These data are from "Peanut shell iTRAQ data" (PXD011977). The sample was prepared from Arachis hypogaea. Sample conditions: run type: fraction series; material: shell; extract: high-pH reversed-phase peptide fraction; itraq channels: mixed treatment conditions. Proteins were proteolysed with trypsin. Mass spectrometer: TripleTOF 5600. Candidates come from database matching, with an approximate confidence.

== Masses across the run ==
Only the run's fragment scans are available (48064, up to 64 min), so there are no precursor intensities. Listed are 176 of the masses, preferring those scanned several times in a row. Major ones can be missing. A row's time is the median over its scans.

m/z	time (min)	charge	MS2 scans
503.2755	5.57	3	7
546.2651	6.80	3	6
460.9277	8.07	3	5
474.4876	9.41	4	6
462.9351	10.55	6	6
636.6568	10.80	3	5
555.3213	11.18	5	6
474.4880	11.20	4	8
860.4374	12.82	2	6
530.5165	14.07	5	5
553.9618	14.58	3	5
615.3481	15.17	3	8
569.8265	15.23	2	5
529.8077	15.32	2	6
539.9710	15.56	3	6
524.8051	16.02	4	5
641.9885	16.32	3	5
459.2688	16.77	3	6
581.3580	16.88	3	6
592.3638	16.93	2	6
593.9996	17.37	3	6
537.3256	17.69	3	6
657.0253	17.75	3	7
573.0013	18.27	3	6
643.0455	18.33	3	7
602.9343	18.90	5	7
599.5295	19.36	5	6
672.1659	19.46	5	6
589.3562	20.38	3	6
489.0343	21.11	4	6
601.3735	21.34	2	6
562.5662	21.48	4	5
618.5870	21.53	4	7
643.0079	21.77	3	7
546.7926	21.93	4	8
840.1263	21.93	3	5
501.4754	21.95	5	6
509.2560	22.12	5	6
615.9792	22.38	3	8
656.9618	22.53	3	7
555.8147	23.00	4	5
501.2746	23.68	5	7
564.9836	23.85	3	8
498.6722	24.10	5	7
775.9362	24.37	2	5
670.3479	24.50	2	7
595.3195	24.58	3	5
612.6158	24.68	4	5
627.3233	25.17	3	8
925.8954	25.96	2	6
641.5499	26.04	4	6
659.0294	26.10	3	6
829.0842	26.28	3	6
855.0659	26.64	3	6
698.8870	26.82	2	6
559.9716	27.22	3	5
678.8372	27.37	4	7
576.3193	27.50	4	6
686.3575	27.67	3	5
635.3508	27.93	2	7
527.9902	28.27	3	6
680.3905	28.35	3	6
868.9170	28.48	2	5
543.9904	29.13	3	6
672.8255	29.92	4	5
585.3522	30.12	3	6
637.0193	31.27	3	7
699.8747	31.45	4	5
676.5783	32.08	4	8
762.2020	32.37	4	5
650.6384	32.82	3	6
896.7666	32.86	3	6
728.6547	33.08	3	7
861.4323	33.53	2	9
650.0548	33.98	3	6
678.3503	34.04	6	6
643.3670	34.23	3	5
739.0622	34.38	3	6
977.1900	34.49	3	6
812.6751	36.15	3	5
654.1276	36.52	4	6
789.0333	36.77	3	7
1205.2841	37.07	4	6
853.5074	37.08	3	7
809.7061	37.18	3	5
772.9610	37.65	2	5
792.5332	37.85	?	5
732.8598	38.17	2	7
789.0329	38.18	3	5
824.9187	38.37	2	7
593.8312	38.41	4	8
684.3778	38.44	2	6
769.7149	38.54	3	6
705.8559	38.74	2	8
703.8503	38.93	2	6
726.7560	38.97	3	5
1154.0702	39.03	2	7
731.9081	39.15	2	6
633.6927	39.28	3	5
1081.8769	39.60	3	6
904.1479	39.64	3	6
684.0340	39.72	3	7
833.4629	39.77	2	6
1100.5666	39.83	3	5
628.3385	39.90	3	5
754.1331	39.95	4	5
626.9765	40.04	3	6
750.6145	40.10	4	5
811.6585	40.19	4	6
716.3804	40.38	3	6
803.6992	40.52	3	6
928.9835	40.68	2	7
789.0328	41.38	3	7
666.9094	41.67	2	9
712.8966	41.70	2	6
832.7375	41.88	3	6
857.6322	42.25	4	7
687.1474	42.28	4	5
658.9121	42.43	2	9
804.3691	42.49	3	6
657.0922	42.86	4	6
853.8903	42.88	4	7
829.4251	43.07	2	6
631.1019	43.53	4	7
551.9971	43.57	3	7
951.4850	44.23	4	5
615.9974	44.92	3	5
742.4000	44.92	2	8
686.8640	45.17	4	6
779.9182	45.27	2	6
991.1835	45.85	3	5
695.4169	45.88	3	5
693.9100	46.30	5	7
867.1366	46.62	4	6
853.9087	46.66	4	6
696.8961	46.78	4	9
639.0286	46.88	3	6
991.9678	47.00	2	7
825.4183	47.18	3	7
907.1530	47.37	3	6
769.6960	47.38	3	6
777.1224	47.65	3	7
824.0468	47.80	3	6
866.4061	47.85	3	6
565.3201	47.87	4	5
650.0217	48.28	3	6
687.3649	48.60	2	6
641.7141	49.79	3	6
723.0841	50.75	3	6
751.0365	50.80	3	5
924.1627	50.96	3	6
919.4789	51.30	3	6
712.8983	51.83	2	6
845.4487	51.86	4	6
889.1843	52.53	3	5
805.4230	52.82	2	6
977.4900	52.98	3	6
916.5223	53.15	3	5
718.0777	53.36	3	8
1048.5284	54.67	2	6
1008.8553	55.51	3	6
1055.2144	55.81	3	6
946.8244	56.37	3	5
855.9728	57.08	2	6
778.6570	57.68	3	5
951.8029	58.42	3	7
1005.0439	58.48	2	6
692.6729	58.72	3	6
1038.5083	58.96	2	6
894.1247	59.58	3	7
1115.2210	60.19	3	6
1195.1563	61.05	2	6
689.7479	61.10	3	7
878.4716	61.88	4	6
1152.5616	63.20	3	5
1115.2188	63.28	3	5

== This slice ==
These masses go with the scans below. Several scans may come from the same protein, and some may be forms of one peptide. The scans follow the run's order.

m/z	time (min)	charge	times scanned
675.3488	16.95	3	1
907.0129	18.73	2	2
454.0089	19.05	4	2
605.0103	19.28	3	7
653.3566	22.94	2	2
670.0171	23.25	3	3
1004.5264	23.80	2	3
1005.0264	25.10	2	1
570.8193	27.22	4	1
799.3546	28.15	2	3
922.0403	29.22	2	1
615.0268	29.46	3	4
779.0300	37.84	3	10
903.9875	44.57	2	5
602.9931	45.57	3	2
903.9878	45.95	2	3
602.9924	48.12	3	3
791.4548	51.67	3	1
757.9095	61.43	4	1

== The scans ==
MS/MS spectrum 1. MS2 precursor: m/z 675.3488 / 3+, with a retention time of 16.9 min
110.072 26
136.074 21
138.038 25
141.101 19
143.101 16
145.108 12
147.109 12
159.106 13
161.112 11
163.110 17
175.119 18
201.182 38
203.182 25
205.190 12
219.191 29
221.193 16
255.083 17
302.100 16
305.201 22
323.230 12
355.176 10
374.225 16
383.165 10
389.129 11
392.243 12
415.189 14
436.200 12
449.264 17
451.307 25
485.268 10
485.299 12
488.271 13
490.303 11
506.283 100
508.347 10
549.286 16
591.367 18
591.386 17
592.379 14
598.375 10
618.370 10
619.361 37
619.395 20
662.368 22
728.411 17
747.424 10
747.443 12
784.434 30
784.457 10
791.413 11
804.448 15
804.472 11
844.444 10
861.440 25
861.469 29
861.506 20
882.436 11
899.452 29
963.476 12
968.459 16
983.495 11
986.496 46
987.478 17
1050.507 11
Interpretation: (itraq8)-SGGIQGGISN(deam)GEIINM(ox)R
Confidence: 0.85
Could also be: (itraq8)-SGGIQGGISNGEIINM(ox)R at M+1 - 0.05
The 1 Da shift has two readings: isotope or deamidation.
Peak assignments, assuming the first:
ion	m/z
y(1)	175.119
y(3)	436.200
y(4)	549.286
y(5)	662.368
y(6)	791.413
y(9)	1050.507
b(1)	392.243
b(2)	449.264
b(3)	506.283
b(4)	619.361
b(5)	747.424
b(6)	804.448
b(7)	861.469
y(8)-CH4SO	899.452
b(3)-H2O	488.271
b(7)-NH3	844.444
SN(deam)GE internal	389.129

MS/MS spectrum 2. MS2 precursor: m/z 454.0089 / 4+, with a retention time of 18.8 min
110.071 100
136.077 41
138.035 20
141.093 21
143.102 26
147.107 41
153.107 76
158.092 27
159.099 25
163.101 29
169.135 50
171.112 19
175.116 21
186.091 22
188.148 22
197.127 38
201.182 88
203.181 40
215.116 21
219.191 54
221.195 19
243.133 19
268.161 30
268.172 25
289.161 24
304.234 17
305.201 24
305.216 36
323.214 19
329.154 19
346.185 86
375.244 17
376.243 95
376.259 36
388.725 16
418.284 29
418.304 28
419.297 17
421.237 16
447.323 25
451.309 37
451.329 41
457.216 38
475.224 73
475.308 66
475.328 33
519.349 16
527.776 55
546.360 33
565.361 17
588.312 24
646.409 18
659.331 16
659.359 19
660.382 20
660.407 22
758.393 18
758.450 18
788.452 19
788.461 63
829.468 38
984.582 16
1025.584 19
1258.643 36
Interpretation: (itraq8)-AVANQPVAVAIEGGGR
Confidence: 0.99
Could also be: none in contention
Peak assignments:
ion	m/z
y(1)	175.116
y(3)	289.161
y(4)	346.185
y(5)	475.224
y(6)	588.312
y(7)	659.359
y(9)	829.468
y(11)	1025.584
b(1)	376.243
b(3)	546.360
b(4)	660.407
b(5)	788.461
b(7)	984.582
y(1)-NH3	158.092
y(2)-NH3	215.116
y(4)-NH3	329.154
y(5)-H2O	457.216
a(2)	447.323
intact tag	305.216

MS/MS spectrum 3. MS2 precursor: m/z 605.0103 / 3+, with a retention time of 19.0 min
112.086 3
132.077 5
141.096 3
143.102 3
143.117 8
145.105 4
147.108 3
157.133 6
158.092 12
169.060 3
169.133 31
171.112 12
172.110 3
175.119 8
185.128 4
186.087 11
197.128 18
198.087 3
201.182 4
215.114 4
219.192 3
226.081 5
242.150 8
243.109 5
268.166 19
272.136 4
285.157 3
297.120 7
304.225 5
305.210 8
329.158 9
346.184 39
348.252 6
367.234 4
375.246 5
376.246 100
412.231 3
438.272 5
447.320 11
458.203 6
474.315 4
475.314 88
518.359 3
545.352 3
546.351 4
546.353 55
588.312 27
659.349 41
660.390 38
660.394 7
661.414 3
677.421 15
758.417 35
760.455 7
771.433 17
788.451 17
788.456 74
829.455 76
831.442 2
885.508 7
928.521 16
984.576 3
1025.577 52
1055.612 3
Same neutral mass as scan 2, at another charge and at about the same time. The peaks in common include scan 2's b(5), b(7), y(1), y(4), y(6), y(7), y(9) and y(11).
Interpretation: (itraq8)-AVANQPVAVAIEGGGR
Confidence: 0.99
Could also be: none in contention
Peak assignments:
ion	m/z
y(1)	175.119
y(4)	346.184
y(6)	588.312
y(7)	659.349
y(8)	758.417
y(9)	829.455
y(10)	928.521
y(11)	1025.577
b(1)	376.246
b(2)	475.314
b(3)	546.353
b(4)	660.394
b(5)	788.456
b(6)	885.508
b(7)	984.576
b(8)	1055.612
y(1)-NH3	158.092
y(2)-NH3	215.114
y(3)-NH3	272.136
y(4)-NH3	329.158
y(5)-NH3	458.203
b(5)-NH3	771.433
a(1)	348.252
a(2)	447.320
a(3)	518.359
a(5)	760.455
VA-CO internal	143.117
AI-CO internal	157.133
PV-CO internal	169.133
VA internal	171.112
AI internal	185.128
AN internal	186.087
PV internal	197.128
AVA internal	242.150
NQ internal	243.109
PVA internal	268.166
VAN internal	285.157
PVAV internal	367.234
PVAVA internal	438.272
R-NH3 immonium	112.086
intact tag	305.210

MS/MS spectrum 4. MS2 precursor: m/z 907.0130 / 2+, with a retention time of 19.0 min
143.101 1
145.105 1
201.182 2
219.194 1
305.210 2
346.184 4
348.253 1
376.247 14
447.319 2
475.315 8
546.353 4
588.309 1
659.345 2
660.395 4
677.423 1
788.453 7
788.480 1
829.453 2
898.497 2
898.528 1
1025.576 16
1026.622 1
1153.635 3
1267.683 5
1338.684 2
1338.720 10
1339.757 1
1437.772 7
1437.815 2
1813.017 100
Same neutral mass as scan 3, in a different charge state and at about the same time. Shared peaks include scan 3's b(3), b(4), b(5), y(4), y(6), y(7), y(9) and y(11).
Interpretation: (itraq8)-AVANQPVAVAIEGGGR
Confidence: 0.99
Could also be: none in contention
Peak assignments:
ion	m/z
y(4)	346.184
y(6)	588.309
y(7)	659.345
y(9)	829.453
y(11)	1025.576
y(12)	1153.635
y(13)	1267.683
y(14)	1338.720
y(15)	1437.772
b(1)	376.247
b(2)	475.315
b(3)	546.353
b(4)	660.395
b(5)	788.453
a(1)	348.253
a(2)	447.319
prec-NH3^2+	898.497
prec	1813.017
intact tag	305.210

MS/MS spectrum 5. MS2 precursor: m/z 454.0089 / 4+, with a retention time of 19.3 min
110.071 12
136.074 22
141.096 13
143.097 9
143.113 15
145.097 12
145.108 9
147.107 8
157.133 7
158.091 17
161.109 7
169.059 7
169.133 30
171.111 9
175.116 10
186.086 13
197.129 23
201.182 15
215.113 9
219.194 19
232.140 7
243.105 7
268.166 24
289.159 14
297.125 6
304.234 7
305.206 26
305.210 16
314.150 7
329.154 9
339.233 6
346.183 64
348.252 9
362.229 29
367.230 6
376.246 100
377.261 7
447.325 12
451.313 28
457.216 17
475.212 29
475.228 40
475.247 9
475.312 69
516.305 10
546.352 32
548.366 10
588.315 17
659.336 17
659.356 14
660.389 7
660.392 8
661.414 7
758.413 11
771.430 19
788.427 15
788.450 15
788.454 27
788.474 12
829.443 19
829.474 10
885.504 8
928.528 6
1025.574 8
Same precursor as scan 2. Shared peaks include that scan's b(5), y(1), y(3), y(4), y(5), y(6), y(7) and y(11).
Interpretation: (itraq8)-AVANQPVAVAIEGGGR
Confidence: 0.99
Could also be: none in contention
Peak assignments:
ion	m/z
y(1)	175.116
y(2)	232.140
y(3)	289.159
y(4)	346.183
y(5)	475.228
y(6)	588.315
y(7)	659.356
y(8)	758.413
y(9)	829.443
y(10)	928.528
y(11)	1025.574
b(1)	376.246
b(2)	475.312
b(3)	546.352
b(4)	660.392
b(5)	788.454
b(6)	885.504
y(1)-NH3	158.091
y(2)-NH3	215.113
y(4)-NH3	329.154
y(5)-H2O	457.216
b(5)-NH3	771.430
a(1)	348.252
a(2)	447.325
PV-CO internal	169.133
VA internal	171.111
AN internal	186.086
PV internal	197.129
PVA internal	268.166
PVAV internal	367.230
intact tag	305.210

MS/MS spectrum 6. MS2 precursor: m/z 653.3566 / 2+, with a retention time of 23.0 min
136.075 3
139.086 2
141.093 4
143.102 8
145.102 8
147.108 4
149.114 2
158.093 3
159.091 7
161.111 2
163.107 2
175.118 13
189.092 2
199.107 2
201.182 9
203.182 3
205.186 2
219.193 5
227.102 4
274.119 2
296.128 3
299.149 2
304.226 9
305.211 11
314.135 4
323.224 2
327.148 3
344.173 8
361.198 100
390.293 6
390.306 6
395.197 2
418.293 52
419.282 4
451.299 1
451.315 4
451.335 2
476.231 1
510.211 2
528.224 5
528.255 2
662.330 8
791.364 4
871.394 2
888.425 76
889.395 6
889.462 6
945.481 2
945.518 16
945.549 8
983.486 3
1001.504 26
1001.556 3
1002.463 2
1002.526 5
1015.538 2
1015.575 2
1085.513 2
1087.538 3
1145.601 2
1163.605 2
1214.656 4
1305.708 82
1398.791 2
Interpretation: (itraq8)-LPESVDWR
Confidence: 0.99
Could also be: none in contention
Peak assignments:
ion	m/z
y(1)	175.118
y(2)	361.198
y(3)	476.231
y(5)	662.330
y(6)	791.364
y(7)	888.425
b(1)	418.293
b(6)	945.518
y(1)-NH3	158.093
y(2)-NH3	344.173
y(7)-NH3	871.394
a(1)	390.306
prec	1305.708
PE-CO internal	199.107
PE internal	227.102
PES internal	314.135
W immonium	159.091
intact tag	305.211

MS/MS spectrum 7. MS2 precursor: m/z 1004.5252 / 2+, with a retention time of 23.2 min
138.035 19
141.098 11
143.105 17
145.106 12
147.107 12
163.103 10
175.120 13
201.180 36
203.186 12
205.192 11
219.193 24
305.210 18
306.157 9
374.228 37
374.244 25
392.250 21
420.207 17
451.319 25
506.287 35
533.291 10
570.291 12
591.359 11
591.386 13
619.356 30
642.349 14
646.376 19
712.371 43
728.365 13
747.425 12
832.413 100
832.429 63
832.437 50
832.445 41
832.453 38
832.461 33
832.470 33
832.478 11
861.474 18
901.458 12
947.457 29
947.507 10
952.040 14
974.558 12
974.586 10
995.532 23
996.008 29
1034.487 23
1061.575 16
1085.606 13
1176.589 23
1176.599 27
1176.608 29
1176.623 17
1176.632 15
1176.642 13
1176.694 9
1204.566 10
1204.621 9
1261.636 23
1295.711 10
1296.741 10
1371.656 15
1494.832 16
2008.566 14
Against scan 1, this peptide measures about 15.99 Da lighter. Recurring here: scan 1's b(1), b(3), b(5), b(7) and y(1). Shifted by that mass: that scan's y(3) to 420.207, y(4) to 533.291, y(5) to 646.376.
Interpretation: (itraq8)-SGGIQGGISN(deam)GEIINMR
Confidence: 0.99
Could also be: none in contention
Peak assignments:
ion	m/z
y(1)	175.120
y(2)	306.157
y(3)	420.207
y(4)	533.291
y(5)	646.376
y(7)	832.437
y(8)	947.457
y(9)	1034.487
y(11)	1204.621
y(12)	1261.636
b(1)	392.250
b(3)	506.287
b(5)	747.425
b(7)	861.474
b(8)	974.558
b(9)	1061.575
b(10)	1176.623
y(13)-H2O	1371.656
prec-H2O^2+	995.532
prec-NH3^2+	996.008

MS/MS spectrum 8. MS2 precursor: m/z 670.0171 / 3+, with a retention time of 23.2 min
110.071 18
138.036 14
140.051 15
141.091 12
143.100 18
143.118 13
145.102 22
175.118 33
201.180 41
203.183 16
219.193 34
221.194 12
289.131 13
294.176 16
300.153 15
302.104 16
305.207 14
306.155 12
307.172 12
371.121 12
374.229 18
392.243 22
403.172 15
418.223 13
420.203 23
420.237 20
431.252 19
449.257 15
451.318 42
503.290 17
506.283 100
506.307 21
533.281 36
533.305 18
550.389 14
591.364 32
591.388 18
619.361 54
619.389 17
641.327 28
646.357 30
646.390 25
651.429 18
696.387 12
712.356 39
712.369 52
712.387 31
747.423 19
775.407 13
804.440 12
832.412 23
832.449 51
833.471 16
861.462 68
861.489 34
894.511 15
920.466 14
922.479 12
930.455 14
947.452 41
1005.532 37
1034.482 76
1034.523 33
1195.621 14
Same neutral mass as scan 7, at another charge and at about the same time. Recurring here: that scan's b(7), y(1), y(2), y(3), y(4), y(7), y(8) and y(9).
Interpretation: (itraq8)-SGGIQGGISN(deam)GEIINMR
Confidence: 0.98
Could also be: none in contention
Peak assignments:
ion	m/z
y(1)	175.118
y(2)	306.155
y(3)	420.203
y(4)	533.281
y(5)	646.357
y(6)	775.407
y(7)	832.449
y(8)	947.452
y(9)	1034.482
b(1)	392.243
b(2)	449.257
b(3)	506.283
b(4)	619.361
b(5)	747.423
b(6)	804.440
b(7)	861.462
y(2)-NH3	289.131
y(3)-NH3	403.172
b(2)-H2O	431.252
a(7)	833.471
GEI internal	300.153

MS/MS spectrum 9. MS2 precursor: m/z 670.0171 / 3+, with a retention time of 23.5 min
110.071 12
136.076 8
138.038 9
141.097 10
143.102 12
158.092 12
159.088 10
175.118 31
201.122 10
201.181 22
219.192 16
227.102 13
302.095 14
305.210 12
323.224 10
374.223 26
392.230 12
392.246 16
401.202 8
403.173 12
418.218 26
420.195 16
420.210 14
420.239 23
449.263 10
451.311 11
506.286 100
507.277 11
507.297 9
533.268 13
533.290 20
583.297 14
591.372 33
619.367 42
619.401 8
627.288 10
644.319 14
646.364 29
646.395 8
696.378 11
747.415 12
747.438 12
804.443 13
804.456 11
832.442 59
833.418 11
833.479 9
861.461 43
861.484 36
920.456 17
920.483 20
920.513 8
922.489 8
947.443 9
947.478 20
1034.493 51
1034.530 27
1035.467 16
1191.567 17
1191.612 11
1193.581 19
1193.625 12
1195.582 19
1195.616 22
The same precursor as scan 8 and at about the same time. The peaks in common include that scan's b(5), b(6), y(1), y(3), y(4), y(5), y(7) and y(9).
Interpretation: (itraq8)-SGGIQGGISN(deam)GEIINMR
Confidence: 0.90
Could also be: none in contention
Peak assignments:
ion	m/z
y(1)	175.118
y(3)	420.195
y(4)	533.290
y(5)	646.364
y(7)	832.442
y(8)	947.478
y(9)	1034.493
b(1)	392.246
b(2)	449.263
b(3)	506.286
b(4)	619.367
b(5)	747.438
b(6)	804.456
b(7)	861.484
y(1)-NH3	158.092
y(3)-NH3	403.173
a(7)	833.479
IS internal	201.122

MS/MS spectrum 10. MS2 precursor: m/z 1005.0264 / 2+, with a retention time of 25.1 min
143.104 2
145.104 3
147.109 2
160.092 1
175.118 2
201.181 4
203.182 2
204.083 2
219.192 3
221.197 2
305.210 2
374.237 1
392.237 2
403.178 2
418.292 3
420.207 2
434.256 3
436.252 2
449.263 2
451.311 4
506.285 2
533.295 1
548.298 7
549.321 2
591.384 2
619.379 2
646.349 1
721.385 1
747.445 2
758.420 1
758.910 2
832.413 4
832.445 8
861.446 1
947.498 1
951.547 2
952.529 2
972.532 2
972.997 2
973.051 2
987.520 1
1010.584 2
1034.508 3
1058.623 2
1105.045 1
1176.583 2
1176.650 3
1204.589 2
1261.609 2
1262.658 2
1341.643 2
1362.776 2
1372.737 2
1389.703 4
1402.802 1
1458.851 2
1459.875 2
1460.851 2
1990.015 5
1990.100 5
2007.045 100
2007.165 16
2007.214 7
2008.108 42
Interpretation: (itraq8)-SGGIQGGISN(deam)GEIINMR at M+1
Confidence: 0.80
Could also be: anything else - 0.20
Peak assignments:
ion	m/z
y(1)	175.118
y(3)	420.207
y(4)	533.295
y(7)	832.445
y(9)	1034.508
y(11)	1204.589
y(12)	1261.609
y(13)	1389.703
b(1)	392.237
b(2)	449.263
b(3)	506.285
b(4)	619.379
b(5)	747.445
b(10)	1176.650
y(3)-NH3	403.178
a(4)	591.384

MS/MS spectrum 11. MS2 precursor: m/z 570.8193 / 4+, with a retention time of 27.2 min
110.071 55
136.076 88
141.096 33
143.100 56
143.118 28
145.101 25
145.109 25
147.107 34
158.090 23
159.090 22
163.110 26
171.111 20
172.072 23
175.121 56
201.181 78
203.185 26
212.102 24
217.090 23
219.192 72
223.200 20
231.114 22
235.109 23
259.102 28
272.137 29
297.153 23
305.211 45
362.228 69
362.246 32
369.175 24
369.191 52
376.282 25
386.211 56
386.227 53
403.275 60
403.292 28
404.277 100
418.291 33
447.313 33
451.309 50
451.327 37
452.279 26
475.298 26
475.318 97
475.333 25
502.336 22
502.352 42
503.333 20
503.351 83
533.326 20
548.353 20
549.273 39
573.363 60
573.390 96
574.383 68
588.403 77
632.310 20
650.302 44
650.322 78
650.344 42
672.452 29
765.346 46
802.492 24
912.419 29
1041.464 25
Interpretation: (itraq8)-GILIGNAVINDDTDNK(itraq8)
Confidence: 0.90
Could also be: none in contention
Peak assignments:
ion	m/z
y(1)	451.327
b(1)	362.228
b(2)	475.318
b(3)	588.403
intact tag	305.211

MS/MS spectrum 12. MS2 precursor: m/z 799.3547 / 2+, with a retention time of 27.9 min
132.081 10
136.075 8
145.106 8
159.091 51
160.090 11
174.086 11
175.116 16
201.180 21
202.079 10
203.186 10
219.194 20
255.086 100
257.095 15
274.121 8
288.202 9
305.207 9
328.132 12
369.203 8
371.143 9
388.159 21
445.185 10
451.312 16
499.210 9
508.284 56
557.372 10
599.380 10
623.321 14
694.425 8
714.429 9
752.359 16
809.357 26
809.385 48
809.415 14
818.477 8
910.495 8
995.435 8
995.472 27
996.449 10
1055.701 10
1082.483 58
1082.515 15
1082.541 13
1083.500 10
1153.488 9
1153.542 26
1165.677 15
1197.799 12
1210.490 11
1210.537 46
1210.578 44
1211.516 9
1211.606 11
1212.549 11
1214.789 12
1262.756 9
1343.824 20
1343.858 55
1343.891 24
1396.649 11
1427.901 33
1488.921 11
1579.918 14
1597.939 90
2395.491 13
Interpretation: NSWGASWGEDGYIR
Confidence: 0.99
Could also be: none in contention
Peak assignments:
ion	m/z
y(1)	175.116
y(2)	288.202
y(4)	508.284
y(5)	623.321
y(6)	752.359
y(7)	809.385
y(8)	995.472
y(9)	1082.483
y(10)	1153.542
y(11)	1210.537
y(12)	1396.649
b(2)	202.079
b(3)	388.159
b(4)	445.185
a(2)	174.086
Y immonium	136.075
W immonium	159.091

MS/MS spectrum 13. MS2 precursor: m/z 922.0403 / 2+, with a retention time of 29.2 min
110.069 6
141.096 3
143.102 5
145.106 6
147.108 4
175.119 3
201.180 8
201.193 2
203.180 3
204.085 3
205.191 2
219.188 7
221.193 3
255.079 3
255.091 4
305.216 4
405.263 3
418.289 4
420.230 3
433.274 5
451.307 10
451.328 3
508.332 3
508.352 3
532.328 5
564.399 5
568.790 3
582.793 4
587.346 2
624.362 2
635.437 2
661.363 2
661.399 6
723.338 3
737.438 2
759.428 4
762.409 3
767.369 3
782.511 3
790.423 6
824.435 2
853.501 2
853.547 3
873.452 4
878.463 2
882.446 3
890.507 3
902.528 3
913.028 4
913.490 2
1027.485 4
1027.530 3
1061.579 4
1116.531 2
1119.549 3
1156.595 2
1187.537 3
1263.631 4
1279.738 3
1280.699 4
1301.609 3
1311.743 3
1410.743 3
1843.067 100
Interpretation: (itraq8)-QVEETVAFAIK(itraq8)
Confidence: 0.90
Could also be: none in contention
Peak assignments:
ion	m/z
y(2)	564.399
y(3)	635.437
y(4)	782.511
y(5)	853.547
y(9)	1311.743
b(1)	433.274
b(4)	790.423
b(7)	1061.579
b(5)-H2O	873.452
prec-H2O^2+	913.028
prec	1843.067

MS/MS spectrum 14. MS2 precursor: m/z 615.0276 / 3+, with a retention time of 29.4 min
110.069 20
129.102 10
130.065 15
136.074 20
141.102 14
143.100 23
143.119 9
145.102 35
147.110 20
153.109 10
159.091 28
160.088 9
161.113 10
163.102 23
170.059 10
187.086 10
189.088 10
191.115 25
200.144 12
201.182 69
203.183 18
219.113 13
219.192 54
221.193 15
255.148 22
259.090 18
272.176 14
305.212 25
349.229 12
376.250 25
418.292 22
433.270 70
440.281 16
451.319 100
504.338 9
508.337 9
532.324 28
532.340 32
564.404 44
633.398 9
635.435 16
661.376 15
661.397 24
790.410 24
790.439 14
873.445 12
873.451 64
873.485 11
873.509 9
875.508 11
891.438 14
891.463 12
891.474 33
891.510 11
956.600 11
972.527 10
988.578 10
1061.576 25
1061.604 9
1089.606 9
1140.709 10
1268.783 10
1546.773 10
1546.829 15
The same neutral mass as scan 13, at another charge and at about the same time. The peaks in common include that scan's b(1), b(7), y(2) and y(3).
Interpretation: (itraq8)-QVEETVAFAIK(itraq8)
Confidence: 0.99
Could also be: none in contention
Peak assignments:
ion	m/z
y(1)	451.319
y(2)	564.404
y(3)	635.435
b(1)	433.270
b(2)	532.340
b(3)	661.376
b(5)	891.474
b(7)	1061.576
b(5)-H2O	873.451
b(6)-H2O	972.527
a(2)	504.338
a(3)	633.398
intact tag	305.212

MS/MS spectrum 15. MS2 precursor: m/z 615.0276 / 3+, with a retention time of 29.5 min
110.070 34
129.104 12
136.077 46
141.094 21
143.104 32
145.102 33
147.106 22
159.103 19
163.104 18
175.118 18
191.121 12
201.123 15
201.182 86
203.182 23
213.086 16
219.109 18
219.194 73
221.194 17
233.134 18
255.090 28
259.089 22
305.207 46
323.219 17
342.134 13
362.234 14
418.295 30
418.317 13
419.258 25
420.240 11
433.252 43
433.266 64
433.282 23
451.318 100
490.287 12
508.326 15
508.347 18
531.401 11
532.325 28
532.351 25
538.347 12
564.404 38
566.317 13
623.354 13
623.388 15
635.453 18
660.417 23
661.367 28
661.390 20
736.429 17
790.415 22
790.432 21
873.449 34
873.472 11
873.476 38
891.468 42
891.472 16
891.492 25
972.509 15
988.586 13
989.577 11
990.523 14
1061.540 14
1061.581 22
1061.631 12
The same precursor as scan 14 and at about the same time. Recurring here: that scan's b(1), b(3), b(5), b(7), y(1) and y(2).
Interpretation: (itraq8)-QVEETVAFAIK(itraq8)
Confidence: 0.99
Could also be: none in contention
Peak assignments:
ion	m/z
y(1)	451.318
y(2)	564.404
b(1)	433.266
b(3)	661.390
b(4)	790.432
b(5)	891.472
b(6)	990.523
b(7)	1061.581
b(5)-H2O	873.472

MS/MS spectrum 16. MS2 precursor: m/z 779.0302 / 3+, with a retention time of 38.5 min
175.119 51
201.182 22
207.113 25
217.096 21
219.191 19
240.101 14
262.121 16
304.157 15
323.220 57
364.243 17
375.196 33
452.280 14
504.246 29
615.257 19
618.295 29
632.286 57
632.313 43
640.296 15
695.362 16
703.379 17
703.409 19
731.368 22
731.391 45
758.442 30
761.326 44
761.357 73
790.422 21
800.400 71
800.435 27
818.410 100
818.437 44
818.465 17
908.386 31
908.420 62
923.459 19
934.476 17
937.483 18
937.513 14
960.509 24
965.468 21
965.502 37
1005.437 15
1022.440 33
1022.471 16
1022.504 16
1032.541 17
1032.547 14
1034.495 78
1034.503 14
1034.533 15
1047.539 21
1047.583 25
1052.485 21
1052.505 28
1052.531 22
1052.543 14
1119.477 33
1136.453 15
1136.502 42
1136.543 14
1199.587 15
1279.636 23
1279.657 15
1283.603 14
Interpretation: (itraq8)-NSWGASWGEDGYIRM(ox)ER at M+1
Confidence: 0.25
Could also be: (itraq8)-NSW(ox)GASWGEDGYIRMER at M+1 - 0.10; (itraq8)-NDTFNDNMNPFNRFER - 0.05; anything else - 0.60
Peak assignments, assuming the first:
ion	m/z
y(1)	175.119
y(2)	304.157
y(3)-H2O^2+	217.096
b(4)-H2O	731.368

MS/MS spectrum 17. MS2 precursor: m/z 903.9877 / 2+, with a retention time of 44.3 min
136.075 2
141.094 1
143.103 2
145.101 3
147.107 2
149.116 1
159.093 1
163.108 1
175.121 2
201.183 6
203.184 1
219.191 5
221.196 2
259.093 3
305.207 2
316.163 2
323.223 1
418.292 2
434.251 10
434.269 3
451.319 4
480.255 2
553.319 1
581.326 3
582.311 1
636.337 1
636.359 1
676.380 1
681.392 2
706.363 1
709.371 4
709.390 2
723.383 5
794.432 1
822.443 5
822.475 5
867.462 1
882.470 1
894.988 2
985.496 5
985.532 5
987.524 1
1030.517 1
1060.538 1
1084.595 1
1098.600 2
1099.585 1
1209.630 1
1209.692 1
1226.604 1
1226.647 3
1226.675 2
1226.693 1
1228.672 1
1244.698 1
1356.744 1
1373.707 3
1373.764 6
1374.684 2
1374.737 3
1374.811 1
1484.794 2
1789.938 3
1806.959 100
Interpretation: (itraq8)-EFQLYVSGVFTGR
Confidence: 0.99
Could also be: none in contention
Peak assignments:
ion	m/z
y(1)	175.121
y(4)	480.255
y(6)	636.337
y(7)	723.383
y(8)	822.443
y(9)	985.496
y(10)	1098.600
y(11)	1226.647
y(12)	1373.707
b(1)	434.251
b(2)	581.326
b(3)	709.390
b(4)	822.475
b(5)	985.532
b(6)	1084.595
b(8)	1228.672
y(3)-NH3	316.163
y(7)-NH3	706.363
y(11)-NH3	1209.630
a(2)	553.319
a(3)	681.392
prec-H2O^2+	894.988
prec	1806.959
Y immonium	136.075

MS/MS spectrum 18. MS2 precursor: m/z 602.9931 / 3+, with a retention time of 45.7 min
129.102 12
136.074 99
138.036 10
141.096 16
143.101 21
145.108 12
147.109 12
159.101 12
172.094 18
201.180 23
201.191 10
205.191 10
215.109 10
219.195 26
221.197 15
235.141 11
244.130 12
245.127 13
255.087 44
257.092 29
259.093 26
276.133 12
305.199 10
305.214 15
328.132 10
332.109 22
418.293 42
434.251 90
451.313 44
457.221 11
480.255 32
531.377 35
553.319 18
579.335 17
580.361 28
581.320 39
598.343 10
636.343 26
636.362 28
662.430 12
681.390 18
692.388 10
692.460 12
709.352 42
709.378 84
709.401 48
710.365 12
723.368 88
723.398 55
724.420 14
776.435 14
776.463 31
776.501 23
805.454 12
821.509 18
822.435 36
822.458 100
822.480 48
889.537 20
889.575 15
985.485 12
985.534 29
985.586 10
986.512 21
Same neutral mass as scan 17, at another charge. Shared peaks include that scan's b(3), b(4), b(5), y(4), y(6), y(7), y(8) and y(9).
Interpretation: (itraq8)-EFQLYVSGVFTGR
Confidence: 0.99
Could also be: none in contention
Peak assignments:
ion	m/z
y(4)	480.255
y(6)	636.343
y(7)	723.368
y(8)	822.435
y(9)	985.485
b(1)	434.251
b(2)	581.320
b(3)	709.378
b(4)	822.458
b(5)	985.534
y(2)-NH3	215.109
a(2)	553.319
a(3)	681.390
Y immonium	136.074
intact tag	305.214

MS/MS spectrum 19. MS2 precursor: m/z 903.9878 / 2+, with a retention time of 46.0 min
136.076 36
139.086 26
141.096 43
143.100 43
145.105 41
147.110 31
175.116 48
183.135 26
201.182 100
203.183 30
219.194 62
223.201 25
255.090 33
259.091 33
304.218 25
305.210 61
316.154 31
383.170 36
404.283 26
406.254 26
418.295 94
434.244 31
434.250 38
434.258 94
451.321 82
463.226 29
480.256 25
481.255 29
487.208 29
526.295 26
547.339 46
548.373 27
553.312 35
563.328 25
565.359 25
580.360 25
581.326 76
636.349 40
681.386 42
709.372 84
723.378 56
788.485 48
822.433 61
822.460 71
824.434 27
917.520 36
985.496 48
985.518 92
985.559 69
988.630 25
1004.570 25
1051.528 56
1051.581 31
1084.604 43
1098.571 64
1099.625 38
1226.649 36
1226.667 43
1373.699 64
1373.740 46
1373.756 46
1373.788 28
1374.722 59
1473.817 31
Same precursor as scan 17, but 2 min later. Shared peaks include that scan's b(4), b(5), b(6), y(1), y(4), y(6), y(7) and y(11).
Interpretation: (itraq8)-EFQLYVSGVFTGR
Confidence: 0.99
Could also be: none in contention
Peak assignments:
ion	m/z
y(1)	175.116
y(4)	480.256
y(6)	636.349
y(7)	723.378
y(11)	1226.649
y(12)	1373.740
b(1)	434.258
b(2)	581.326
b(3)	709.372
b(4)	822.460
b(5)	985.518
b(6)	1084.604
y(4)-NH3	463.226
a(1)	406.254
a(3)	681.386
Y immonium	136.076
intact tag	305.210

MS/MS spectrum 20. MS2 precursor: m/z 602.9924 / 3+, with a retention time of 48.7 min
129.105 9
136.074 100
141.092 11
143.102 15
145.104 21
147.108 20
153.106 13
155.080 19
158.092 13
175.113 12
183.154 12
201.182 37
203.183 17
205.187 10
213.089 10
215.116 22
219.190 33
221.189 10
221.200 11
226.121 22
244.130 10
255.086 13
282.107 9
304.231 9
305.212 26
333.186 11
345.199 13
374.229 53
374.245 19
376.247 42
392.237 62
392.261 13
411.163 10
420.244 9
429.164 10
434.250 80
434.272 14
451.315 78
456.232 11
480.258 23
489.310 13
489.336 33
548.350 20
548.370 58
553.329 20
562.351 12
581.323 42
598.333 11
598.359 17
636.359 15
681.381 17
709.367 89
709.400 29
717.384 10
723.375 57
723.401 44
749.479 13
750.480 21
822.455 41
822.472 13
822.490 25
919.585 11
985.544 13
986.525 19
Same precursor as scan 18, but 3 min later. Recurring here: scan 18's b(1), b(2), b(4), b(5), y(4), y(7) and y(8).
Interpretation: (itraq8)-EFQLYVSGVFTGR
Confidence: 0.99
Could also be: none in contention
Peak assignments:
ion	m/z
y(3)	333.186
y(4)	480.258
y(6)	636.359
y(7)	723.375
y(8)	822.455
b(1)	434.250
b(2)	581.323
b(4)	822.472
b(5)	985.544
y(1)-NH3	158.092
y(2)-NH3	215.116
a(2)	553.329
a(3)	681.381
VSG-H2O internal	226.121
VSG internal	244.130
Y immonium	136.074
intact tag	305.212

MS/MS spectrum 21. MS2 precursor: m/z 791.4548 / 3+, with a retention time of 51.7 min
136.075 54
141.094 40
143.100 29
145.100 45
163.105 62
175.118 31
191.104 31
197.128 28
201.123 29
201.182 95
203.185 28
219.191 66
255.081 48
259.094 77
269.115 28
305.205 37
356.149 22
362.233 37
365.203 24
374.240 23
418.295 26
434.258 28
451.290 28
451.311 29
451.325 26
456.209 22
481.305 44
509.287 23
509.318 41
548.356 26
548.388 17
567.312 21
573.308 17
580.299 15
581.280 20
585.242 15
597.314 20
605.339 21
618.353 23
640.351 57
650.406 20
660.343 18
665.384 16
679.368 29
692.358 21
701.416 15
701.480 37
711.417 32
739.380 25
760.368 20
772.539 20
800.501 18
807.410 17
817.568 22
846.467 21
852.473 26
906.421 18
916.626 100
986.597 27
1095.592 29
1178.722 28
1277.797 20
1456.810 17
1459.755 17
Interpretation: (itraq8)-GFMVLAGDVFDVPIRK(itraq8)
Confidence: 0.90
Could also be: none in contention
Peak assignments:
ion	m/z
y(1)	451.325
y(4)	817.568
y(5)	916.626
y(7)	1178.722
y(8)	1277.797
b(1)	362.233
b(3)	640.351
b(8)	1095.592
a(2)	481.305

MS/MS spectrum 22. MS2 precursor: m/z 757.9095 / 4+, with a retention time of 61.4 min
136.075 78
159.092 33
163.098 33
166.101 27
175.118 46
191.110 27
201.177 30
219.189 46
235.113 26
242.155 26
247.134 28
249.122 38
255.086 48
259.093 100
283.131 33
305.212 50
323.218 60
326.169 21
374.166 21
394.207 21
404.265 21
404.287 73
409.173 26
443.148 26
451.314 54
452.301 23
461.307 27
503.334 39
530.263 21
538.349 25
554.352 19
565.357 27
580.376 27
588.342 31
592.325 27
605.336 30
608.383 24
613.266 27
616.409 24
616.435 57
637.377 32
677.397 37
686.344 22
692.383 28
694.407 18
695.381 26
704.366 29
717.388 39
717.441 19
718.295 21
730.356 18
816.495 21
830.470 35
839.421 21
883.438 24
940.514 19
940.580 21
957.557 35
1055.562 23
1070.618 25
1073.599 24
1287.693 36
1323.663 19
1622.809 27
Interpretation: (itraq8)-VVLPEDLIDNETVTLDQIESNIVR
Confidence: 0.90
Could also be: none in contention
Peak assignments:
ion	m/z
y(1)	175.118
y(5)	588.342
y(6)	717.388
y(7)	830.470
y(11)	1287.693
b(1)	404.287
b(3)	616.435
b(6)	957.557
y(8)-H2O	940.514
y(9)-H2O	1055.562
intact tag	305.212

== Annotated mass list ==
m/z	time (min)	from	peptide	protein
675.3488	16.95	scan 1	(itraq8)-SGGIQGGISN(deam)GEIINM(ox)R	Chorismate synthase (A0A444YJ24)
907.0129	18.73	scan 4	(itraq8)-AVANQPVAVAIEGGGR	Cysteine proteinase (A0A445CXS3)
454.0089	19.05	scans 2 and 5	(itraq8)-AVANQPVAVAIEGGGR	Cysteine proteinase (A0A445CXS3)
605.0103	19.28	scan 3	(itraq8)-AVANQPVAVAIEGGGR	Cysteine proteinase (A0A445CXS3)
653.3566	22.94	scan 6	(itraq8)-LPESVDWR	Cysteine proteinase (A0A445CXS3)
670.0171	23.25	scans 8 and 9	(itraq8)-SGGIQGGISN(deam)GEIINMR	Chorismate synthase (A0A444YJ24)
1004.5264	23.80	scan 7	(itraq8)-SGGIQGGISN(deam)GEIINMR	Chorismate synthase (A0A444YJ24)
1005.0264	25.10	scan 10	(itraq8)-SGGIQGGISN(deam)GEIINMR at M+1 (uncertain)	Chorismate synthase (A0A444YJ24), if the peptide is right
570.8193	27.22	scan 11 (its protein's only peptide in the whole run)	(itraq8)-GILIGNAVINDDTDNK(itraq8)	Carboxypeptidase (A0A445E1T5) (rests on one peptide)
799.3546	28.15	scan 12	NSWGASWGEDGYIR	Cysteine proteinase (A0A445CXS3)
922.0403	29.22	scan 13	(itraq8)-QVEETVAFAIK(itraq8)	Chorismate synthase (A0A444YJ24)
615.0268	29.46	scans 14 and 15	(itraq8)-QVEETVAFAIK(itraq8)	Chorismate synthase (A0A444YJ24)
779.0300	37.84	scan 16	(itraq8)-NSWGASWGEDGYIRM(ox)ER at M+1 (only a guess)	Cysteine proteinase (A0A445CXS3), if the peptide is right
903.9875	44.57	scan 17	(itraq8)-EFQLYVSGVFTGR	Cysteine proteinase (A0A445CXS3)
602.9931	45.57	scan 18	(itraq8)-EFQLYVSGVFTGR	Cysteine proteinase (A0A445CXS3)
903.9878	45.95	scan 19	(itraq8)-EFQLYVSGVFTGR	Cysteine proteinase (A0A445CXS3)
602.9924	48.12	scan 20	(itraq8)-EFQLYVSGVFTGR	Cysteine proteinase (A0A445CXS3)
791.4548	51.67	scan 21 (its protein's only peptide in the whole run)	(itraq8)-GFMVLAGDVFDVPIRK(itraq8)	Large ribosomal subunit protein uL4m (A0A445DJW5) (rests on one peptide)
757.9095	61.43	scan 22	(itraq8)-VVLPEDLIDNETVTLDQIESNIVR	Chorismate synthase (A0A444YJ24)

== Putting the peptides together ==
- Scans 1, 7, 8, 9, 13, 14, 15 and 22: 3 peptides of Chorismate synthase (Ahy_B06g080762, A0A444YJ24). These scans cover residues 69-79, 687-710 and 809-825 of its 1202 residues. Scan 10 may belong here too.
- Scans 2, 3, 4, 5, 6, 12, 17, 18, 19 and 20: 4 peptides of Cysteine proteinase (Ahy_A06g030910, A0A445CXS3). These scans cover residues 139-146, 264-292 and 319-332 of its 465 residues. Scan 16 may belong here too.